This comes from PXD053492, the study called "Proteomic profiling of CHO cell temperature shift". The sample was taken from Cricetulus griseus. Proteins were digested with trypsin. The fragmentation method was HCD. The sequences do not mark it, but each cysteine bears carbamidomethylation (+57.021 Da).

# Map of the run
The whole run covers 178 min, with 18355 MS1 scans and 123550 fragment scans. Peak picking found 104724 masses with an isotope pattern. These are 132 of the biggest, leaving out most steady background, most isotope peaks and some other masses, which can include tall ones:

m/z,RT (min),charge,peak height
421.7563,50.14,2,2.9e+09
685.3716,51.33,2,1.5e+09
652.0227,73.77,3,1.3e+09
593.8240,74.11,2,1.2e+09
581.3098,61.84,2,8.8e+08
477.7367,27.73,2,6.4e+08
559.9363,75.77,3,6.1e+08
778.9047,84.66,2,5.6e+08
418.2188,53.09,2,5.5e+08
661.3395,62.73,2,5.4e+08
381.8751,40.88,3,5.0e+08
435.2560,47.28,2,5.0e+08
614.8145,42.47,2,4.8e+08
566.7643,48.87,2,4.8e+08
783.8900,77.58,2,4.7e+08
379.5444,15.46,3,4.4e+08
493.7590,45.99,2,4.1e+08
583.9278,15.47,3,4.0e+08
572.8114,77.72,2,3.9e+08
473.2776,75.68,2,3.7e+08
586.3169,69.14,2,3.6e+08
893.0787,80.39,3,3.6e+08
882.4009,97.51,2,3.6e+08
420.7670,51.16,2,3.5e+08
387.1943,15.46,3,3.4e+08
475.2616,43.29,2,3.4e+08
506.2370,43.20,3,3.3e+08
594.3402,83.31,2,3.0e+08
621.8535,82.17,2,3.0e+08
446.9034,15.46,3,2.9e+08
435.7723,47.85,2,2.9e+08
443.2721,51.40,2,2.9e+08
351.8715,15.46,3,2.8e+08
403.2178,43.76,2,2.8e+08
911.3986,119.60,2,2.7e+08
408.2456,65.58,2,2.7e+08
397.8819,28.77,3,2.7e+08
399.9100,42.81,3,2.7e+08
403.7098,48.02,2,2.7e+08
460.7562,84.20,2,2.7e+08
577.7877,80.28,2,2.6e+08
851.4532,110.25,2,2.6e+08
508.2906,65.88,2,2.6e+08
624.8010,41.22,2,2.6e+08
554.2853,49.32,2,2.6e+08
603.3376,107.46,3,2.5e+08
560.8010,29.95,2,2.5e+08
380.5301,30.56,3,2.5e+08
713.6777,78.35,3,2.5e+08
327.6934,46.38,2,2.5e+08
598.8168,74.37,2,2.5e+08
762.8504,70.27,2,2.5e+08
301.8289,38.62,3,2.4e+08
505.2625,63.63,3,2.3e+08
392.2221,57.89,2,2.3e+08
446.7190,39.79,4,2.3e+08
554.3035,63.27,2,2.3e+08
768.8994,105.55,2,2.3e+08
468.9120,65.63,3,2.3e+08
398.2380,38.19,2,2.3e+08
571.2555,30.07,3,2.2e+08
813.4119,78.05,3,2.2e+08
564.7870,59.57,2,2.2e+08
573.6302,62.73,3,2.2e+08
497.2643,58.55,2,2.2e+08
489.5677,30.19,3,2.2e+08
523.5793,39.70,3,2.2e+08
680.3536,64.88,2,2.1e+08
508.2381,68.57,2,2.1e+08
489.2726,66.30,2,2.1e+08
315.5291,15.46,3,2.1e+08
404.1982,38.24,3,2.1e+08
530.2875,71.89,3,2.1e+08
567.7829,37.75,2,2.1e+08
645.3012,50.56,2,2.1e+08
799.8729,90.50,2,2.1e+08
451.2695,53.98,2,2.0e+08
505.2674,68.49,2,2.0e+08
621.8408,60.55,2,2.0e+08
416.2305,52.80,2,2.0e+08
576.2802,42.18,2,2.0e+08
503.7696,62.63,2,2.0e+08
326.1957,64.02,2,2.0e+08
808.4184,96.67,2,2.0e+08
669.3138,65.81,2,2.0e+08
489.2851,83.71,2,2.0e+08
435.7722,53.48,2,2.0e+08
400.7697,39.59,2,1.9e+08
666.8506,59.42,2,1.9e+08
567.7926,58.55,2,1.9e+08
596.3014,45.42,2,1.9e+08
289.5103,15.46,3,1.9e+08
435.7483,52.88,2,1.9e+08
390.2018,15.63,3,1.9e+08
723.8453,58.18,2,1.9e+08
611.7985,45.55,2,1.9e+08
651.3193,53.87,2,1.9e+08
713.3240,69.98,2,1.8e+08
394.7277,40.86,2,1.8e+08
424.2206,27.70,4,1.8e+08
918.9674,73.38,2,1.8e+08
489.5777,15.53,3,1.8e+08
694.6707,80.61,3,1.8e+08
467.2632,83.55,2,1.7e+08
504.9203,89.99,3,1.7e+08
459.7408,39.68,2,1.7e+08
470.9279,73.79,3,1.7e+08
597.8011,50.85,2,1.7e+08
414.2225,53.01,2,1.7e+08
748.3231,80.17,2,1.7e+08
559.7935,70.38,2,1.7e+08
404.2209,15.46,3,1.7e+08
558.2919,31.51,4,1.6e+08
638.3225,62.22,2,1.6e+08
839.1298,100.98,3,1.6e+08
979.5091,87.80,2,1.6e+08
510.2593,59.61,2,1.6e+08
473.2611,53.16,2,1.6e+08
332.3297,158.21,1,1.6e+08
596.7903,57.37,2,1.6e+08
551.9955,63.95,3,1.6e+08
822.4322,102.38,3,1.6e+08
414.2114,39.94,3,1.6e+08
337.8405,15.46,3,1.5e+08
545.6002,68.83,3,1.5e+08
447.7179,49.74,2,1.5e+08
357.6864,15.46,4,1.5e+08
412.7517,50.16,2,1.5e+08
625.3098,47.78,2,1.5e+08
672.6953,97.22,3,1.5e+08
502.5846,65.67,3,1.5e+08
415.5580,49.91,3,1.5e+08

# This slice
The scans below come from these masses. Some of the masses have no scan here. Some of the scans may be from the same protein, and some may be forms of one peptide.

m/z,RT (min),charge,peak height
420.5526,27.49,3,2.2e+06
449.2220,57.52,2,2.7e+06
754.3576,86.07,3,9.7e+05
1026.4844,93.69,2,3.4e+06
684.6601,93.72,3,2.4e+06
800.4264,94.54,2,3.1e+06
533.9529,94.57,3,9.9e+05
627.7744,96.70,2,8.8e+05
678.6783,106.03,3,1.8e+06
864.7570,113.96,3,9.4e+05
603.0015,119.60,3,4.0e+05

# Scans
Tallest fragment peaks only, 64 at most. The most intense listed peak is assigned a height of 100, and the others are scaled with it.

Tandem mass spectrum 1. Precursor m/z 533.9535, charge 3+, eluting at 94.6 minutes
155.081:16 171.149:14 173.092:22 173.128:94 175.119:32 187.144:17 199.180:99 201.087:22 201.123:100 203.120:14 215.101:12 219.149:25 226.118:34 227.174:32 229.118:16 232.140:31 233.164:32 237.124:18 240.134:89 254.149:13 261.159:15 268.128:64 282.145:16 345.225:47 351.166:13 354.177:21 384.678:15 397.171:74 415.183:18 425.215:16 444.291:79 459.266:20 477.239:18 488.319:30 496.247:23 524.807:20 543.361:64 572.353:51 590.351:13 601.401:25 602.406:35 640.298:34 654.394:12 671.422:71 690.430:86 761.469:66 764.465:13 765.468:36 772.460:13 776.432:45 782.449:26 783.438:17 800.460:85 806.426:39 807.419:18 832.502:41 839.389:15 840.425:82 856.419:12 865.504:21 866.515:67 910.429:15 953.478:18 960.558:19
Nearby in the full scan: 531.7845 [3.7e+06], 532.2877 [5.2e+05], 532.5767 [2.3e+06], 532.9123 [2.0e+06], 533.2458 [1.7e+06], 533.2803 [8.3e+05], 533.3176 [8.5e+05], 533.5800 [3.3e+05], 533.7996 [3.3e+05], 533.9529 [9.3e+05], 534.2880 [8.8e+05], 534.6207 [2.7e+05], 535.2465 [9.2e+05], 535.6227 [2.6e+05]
What each peak is: a2 173.09, y1 175.12, b2 201.09, y2 232.14, b3-H2O 282.15, y3 345.23, internal-PQQ 354.18, b4-H2O 397.17, b4 415.18, internal-PQQA 425.22, y4 444.29, y5 543.36, b6 640.30, y6 690.43, y7 761.47, y8 832.50, b8 839.39, b9 910.43, y9 960.56
Ranking:
* EAVDPQQAAFVVIGR (0.99)

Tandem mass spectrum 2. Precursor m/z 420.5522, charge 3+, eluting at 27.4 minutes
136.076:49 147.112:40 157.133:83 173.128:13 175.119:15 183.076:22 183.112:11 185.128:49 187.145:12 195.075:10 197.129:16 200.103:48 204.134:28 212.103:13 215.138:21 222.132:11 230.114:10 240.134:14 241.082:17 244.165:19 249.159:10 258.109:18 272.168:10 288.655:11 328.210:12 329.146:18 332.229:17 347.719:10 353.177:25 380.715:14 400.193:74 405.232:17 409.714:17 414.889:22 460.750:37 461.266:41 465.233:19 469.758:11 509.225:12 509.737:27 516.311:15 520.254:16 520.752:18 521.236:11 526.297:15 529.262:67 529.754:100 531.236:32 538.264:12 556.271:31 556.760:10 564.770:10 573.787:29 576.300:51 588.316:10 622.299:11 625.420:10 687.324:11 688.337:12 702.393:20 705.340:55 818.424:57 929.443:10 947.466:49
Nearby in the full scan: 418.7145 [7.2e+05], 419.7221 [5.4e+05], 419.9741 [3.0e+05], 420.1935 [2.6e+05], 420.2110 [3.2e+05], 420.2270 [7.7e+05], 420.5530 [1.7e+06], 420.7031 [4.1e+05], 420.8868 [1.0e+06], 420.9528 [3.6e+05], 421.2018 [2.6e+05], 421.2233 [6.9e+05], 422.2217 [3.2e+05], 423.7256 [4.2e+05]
What each peak is: y1 147.11, a2 157.13, b2 185.13, internal-AQ 200.10, y2 204.13, y4-H2O^2+ 222.13, internal-QE-CO 230.11, internal-QE 258.11, y5^2+ 288.66, internal-AQE 329.15, y3 332.23, y6^2+ 353.18, y7^2+ 409.71, y4 461.27, y8-H2O^2+ 465.23, b9-NH3^2+ 520.25, b9-NH3^2+ isotope 520.75, y9-H2O^2+ 529.26, y9-NH3^2+ 529.75, y9^2+ 538.26, y10-H2O^2+ 564.77, y10^2+ 573.79, y5 576.30, y6-H2O 687.32, y6 705.34, y7 818.42, y8-H2O 929.44, y8 947.47
Ranking:
* LAQELEDEKGK (0.99)

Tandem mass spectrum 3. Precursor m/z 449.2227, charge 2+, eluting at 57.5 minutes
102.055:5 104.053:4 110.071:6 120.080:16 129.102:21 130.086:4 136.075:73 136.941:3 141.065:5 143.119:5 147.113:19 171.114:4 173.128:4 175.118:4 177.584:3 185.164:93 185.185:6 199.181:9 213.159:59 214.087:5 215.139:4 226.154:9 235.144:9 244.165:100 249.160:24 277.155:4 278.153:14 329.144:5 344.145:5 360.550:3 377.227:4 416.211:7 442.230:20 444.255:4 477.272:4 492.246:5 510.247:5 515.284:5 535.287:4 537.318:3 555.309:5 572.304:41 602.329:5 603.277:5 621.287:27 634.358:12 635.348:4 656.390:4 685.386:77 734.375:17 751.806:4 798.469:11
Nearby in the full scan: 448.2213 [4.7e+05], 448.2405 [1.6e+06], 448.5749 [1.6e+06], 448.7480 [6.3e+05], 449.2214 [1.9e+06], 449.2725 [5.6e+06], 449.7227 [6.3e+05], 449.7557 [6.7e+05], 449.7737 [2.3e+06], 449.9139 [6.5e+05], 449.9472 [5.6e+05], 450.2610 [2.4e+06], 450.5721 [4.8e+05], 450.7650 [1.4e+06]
What each peak is: E immonium 102.06, M immonium 104.05, y1-H2O 129.10, y1-NH3 130.09, Y immonium 136.08, y1 147.11, a2 249.16, b2 277.16, y2 278.15, internal-EDV 344.15, y4 492.25, y5-H2O 603.28, y5 621.29, y6 734.38
Ranking:
* YLEDVMK (0.99)

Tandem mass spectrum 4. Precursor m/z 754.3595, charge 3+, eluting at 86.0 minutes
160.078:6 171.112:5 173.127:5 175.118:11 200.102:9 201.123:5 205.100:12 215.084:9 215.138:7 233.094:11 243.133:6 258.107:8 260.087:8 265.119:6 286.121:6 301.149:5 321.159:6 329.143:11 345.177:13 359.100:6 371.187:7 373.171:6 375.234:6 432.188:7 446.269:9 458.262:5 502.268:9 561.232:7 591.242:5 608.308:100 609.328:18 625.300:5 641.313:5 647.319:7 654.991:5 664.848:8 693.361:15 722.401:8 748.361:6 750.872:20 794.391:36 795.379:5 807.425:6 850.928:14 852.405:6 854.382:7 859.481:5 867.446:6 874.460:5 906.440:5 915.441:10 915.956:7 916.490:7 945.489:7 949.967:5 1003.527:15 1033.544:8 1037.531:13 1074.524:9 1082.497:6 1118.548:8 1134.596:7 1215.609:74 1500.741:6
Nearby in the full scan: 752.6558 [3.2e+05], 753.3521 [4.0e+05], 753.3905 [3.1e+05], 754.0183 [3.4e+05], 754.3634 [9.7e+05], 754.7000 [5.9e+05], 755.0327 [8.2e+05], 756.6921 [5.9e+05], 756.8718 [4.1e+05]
What each peak is: internal-GI 171.11, internal-LS-CO 173.13, y1 175.12, internal-AQ 200.10, internal-LS 201.12, a2 205.10, b2-H2O 215.08, internal-EL-CO 215.14, b2 233.09, internal-EL 243.13, internal-QE 258.11, internal-SN[+0.9840]G 260.09, b3-H2O 286.12, internal-TAQ 301.15, internal-AQE 329.14, internal-LSN[+0.9840]G 373.17, y3 375.23, b4 432.19, y4 446.27, y9^2+ 502.27, b5 561.23, y11^2+ 608.31, y5 609.33, y12^2+ 664.85, y13^2+ 693.36, p-H2O^3+ 748.36, y14^2+ 750.87, y15^2+ 794.39, y16^2+ 850.93, y7 859.48, y17-H2O^2+ 906.44, y17^2+ 915.44, y8 916.49, y9 1003.53, y10 1118.55, y11 1215.61, y14 1500.74
Ranking:
* MTAQELSN[+0.9840]GIPDSGHLYASLR (0.99)

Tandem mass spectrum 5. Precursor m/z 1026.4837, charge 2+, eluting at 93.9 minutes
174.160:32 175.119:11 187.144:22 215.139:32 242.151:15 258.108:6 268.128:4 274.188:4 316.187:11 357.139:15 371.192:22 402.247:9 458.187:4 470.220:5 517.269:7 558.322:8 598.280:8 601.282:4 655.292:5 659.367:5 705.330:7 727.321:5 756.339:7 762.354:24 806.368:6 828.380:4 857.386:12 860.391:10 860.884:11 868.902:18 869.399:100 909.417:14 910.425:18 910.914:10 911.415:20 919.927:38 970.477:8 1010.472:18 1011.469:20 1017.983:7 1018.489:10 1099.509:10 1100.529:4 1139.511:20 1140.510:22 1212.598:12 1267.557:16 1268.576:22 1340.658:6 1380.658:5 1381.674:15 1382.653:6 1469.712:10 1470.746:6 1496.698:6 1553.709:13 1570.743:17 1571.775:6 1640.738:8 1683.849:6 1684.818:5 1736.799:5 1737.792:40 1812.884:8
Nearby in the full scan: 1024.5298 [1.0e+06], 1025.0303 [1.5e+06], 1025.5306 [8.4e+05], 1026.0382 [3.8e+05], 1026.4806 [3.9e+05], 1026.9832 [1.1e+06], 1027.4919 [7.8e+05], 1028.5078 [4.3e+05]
What each peak is: y1 175.12, a2 187.14, b2 215.14, y2 274.19, b3 316.19, internal-PSGD 357.14, internal-LQE 371.19, y3 402.25, y4 517.27, internal-PSGDLQ 598.28, y6 705.33, y7 762.35, y16-NH3^2+ 860.39, y16^2+ 868.90, y8 909.42, y17-H2O^2+ 910.43, y17-NH3^2+ 910.91, y17-NH3^2+ isotope 911.42, y9 1010.47, y9 isotope 1011.47, p-NH3^2+ 1017.98, p-NH3^2+ isotope 1018.49, y10 1139.51, y10 isotope 1140.51, y11 1267.56, y12 1380.66, y16 1736.80
Ranking:
* TLTPSGDLQETFGGMDQVR (0.99)

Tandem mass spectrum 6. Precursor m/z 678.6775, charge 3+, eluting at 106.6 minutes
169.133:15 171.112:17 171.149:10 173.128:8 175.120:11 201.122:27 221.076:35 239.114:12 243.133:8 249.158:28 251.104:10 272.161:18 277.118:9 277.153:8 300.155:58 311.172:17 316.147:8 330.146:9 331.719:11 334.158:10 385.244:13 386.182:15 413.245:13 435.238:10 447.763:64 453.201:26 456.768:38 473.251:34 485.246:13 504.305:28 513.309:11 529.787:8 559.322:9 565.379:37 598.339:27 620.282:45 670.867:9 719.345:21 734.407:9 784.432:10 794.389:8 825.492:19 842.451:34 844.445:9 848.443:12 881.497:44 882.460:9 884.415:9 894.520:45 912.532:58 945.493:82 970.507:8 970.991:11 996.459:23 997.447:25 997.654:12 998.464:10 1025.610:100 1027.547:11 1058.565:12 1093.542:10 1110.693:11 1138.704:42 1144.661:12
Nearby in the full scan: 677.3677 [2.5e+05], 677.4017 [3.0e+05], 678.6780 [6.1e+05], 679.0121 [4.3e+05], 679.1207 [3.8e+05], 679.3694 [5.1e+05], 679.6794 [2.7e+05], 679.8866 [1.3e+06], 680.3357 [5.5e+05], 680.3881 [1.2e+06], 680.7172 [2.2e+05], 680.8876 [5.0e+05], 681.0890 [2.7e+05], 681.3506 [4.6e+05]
What each peak is: y1 175.12, b2 239.11, b4^2+ 243.13, b3 386.18, b4 485.25, b5 598.34, y5 620.28, y6 719.35, b7 842.45, y8 996.46
Ranking:
* THFVLPFPVNYVGECVR (0.99)

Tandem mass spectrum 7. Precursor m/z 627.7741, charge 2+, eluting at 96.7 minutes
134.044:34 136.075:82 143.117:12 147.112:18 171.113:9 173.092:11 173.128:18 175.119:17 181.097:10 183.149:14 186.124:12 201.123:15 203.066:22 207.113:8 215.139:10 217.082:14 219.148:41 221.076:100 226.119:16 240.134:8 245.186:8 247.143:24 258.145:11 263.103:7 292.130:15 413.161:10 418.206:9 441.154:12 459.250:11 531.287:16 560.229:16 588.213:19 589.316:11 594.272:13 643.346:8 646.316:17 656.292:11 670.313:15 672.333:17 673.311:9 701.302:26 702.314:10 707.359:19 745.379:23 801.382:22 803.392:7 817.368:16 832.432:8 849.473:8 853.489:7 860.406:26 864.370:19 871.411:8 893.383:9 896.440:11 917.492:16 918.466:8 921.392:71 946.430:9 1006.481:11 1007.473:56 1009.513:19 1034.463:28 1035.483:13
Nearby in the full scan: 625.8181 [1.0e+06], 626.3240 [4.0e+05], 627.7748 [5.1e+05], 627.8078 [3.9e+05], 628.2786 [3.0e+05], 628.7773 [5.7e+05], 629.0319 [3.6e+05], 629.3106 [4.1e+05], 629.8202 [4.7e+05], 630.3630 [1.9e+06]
What each peak is: y1 134.04, Y immonium 136.08, y2-H2O 203.07, y2 221.08, internal-GLS-H2O 240.13, internal-GLS 258.15, a4 413.16, b4 441.15, a5 560.23, b5 588.21, a6 673.31, b6 701.30, b7 864.37, b8 921.39, a9 1006.48, b9 1034.46
Ranking:
* GMDHFLYGLSD (0.99)

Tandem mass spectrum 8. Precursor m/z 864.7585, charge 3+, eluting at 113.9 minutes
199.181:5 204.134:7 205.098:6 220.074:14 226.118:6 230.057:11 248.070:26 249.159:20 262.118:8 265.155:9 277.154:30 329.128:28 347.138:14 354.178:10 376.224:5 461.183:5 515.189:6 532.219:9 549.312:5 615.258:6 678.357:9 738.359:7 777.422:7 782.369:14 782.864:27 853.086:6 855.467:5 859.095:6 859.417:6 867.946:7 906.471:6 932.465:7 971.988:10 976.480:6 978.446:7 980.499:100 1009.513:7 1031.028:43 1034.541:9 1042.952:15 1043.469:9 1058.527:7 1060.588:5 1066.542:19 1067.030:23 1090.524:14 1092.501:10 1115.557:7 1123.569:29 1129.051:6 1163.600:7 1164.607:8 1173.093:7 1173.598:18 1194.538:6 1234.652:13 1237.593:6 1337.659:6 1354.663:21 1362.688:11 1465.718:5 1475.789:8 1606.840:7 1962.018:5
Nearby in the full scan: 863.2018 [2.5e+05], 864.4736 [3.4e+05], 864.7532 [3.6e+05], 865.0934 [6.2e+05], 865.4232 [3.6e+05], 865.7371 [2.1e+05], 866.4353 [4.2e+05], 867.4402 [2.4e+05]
What each peak is: a2 220.07, internal-PQ 226.12, b2-H2O 230.06, b2 248.07, internal-NF 262.12, b3-H2O 329.13, b3 347.14, internal-PQQ 354.18, b4 461.18, b5-NH3 515.19, b5 532.22, y4 549.31, b6-H2O 615.26, y5 678.36, y6 777.42, p-NH3^3+ 859.10, y14-NH3^2+ 859.42, y14^2+ 867.95, y7 906.47, y16-NH3^2+ 971.99, y16^2+ 980.50, y17^2+ 1031.03, y18^2+ 1066.54, y19^2+ 1123.57, y9 1163.60, y20-NH3^2+ 1164.61, y20^2+ 1173.09, y20^2+ isotope 1173.60, y10 1234.65, y11 1362.69, y12 1475.79, y13 1606.84
Ranking:
* CSVNATPQQMLQAEKEVENFLR (0.90)

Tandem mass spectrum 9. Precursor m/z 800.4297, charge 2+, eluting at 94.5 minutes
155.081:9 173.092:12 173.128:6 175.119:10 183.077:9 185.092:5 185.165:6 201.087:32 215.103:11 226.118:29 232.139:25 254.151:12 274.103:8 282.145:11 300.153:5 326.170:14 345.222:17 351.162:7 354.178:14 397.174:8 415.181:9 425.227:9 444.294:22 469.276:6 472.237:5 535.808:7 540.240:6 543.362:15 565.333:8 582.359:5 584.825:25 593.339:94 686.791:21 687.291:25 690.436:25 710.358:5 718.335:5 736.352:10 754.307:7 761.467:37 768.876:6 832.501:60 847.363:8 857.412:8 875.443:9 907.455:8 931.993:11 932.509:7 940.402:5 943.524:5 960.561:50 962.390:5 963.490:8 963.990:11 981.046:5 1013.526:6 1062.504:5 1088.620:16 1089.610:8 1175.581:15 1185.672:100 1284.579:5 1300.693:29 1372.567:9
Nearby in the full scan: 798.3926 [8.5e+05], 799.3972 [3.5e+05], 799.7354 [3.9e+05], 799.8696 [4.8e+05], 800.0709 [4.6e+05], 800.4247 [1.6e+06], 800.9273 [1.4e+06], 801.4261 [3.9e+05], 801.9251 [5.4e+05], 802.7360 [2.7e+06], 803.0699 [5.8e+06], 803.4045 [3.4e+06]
Same neutral mass as scan 1, in a different charge state and at about the same time. Shared peaks include that scan's y2, y3, y4, y5, y6, y7, y8 and y9.
What each peak is: a2 173.09, y1 175.12, b2-H2O 183.08, b2 201.09, internal-VD 215.10, internal-PQ 226.12, y2 232.14, b3-H2O 282.15, b3 300.15, y3 345.22, internal-PQQ 354.18, b4-H2O 397.17, b4 415.18, y4 444.29, y5 543.36, y11-NH3^2+ 584.83, y11^2+ 593.34, y6 690.44, y7 761.47, y8 832.50, y9-NH3 943.52, y9 960.56, y10 1088.62, y11 1185.67, y12 1300.69
Ranking:
* EAVDPQQAAFVVIGR (0.99)

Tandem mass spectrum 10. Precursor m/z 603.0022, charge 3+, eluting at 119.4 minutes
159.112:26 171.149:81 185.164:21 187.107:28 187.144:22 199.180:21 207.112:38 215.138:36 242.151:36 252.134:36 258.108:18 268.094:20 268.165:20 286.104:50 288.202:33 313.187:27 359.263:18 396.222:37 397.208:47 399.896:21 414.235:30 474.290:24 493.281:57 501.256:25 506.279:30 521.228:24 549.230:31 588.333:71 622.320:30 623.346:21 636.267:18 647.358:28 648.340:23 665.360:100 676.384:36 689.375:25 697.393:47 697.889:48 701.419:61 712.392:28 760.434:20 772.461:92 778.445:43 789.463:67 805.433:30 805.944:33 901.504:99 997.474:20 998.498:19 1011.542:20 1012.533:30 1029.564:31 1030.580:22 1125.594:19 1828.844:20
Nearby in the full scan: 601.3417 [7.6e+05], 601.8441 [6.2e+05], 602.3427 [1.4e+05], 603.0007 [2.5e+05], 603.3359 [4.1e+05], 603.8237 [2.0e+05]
What each peak is: internal-LT-CO 187.14, internal-LT 215.14, internal-LQ 242.15, internal-PPG 252.13, internal-QE 258.11, internal-PGL 268.17, b3 313.19, y3 359.26, b4-H2O 396.22, b4-NH3 397.21, b4 414.24, y4 474.29, b5-H2O 493.28, y9-H2O^2+ 506.28, y5 588.33, internal-PPGLQE 622.32, b7-H2O 647.36, b7-NH3 648.34, b7 665.36, y13^2+ 697.39, y13^2+ isotope 697.89, y6 701.42, b8-H2O 760.43, y7 772.46, b8 778.45, y8 901.50, y9-H2O 1011.54, y9-NH3 1012.53, y9 1029.56, y10-NH3 1125.59
Ranking:
* QALTPPGLQEAINDLVK (0.99)

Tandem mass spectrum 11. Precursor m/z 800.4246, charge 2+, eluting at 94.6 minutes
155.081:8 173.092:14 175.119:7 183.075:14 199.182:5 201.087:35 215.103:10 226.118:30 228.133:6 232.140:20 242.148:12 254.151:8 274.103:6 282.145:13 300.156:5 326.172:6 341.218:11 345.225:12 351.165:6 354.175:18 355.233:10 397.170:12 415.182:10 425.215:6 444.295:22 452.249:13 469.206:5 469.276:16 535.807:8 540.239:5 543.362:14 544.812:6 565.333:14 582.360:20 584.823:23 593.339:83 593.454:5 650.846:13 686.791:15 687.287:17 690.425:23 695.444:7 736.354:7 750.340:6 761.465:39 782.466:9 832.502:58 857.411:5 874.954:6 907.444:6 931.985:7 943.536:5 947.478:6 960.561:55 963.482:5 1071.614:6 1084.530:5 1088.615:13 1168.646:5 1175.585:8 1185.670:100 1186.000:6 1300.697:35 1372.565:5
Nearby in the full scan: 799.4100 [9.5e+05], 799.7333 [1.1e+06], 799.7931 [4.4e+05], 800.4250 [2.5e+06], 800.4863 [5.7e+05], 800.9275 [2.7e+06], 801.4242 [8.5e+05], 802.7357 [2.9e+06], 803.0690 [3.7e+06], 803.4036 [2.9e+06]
Same neutral mass as scan 1, at another charge and at about the same time. The peaks in common include that scan's y2, y3, y4, y5, y6, y7, y8 and y9.
What each peak is: a2 173.09, y1 175.12, b2-H2O 183.08, b2 201.09, internal-VD 215.10, internal-PQ 226.12, y2 232.14, b3-H2O 282.15, b3 300.16, y3 345.23, internal-PQQ 354.18, b4-H2O 397.17, b4 415.18, internal-PQQA 425.22, y4 444.30, internal-DPQQ 469.21, y5 543.36, y10^2+ 544.81, y11-NH3^2+ 584.82, y11^2+ 593.34, y6 690.43, b7-H2O 750.34, y7 761.47, y8 832.50, y9-NH3 943.54, y9 960.56, y10 1088.62, y11-NH3 1168.65, y11 1185.67, y12 1300.70
Ranking:
* EAVDPQQAAFVVIGR (0.99)

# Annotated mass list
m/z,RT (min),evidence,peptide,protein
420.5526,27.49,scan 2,LAQELEDEKGK,Pgm3
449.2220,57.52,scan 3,YLEDVMK,Pgm3
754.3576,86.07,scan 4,MTAQELSN[+0.9840]GIPDSGHLYASLR,Pitrm1
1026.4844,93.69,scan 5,TLTPSGDLQETFGGMDQVR,Pitrm1
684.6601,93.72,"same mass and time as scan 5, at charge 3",TLTPSGDLQETFGGMDQVR,Pitrm1
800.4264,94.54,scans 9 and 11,EAVDPQQAAFVVIGR,Pgm3
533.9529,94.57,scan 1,EAVDPQQAAFVVIGR,Pgm3
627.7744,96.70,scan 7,GMDHFLYGLSD,Pitrm1
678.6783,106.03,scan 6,THFVLPFPVNYVGECVR,Pitrm1
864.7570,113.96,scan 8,CSVNATPQQMLQAEKEVENFLR,Pitrm1
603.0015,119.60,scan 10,QALTPPGLQEAINDLVK,Pgm3

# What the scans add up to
- Scans 1, 2, 3, 9, 10 and 11: 4 peptides of Phosphoacetylglucosamine mutase (Pgm3, G3GTC9). These scans cover residues 113-127, 337-343, 390-400 and 470-486 of its 542 residues.
- Scans 4, 5, 6, 7 and 8: 5 peptides of Presequence protease, mitochondrial (Pitrm1, G3GR85). These scans cover residues 705-725, 729-747, 780-801, 854-870 and 972-982 of its 1036 residues.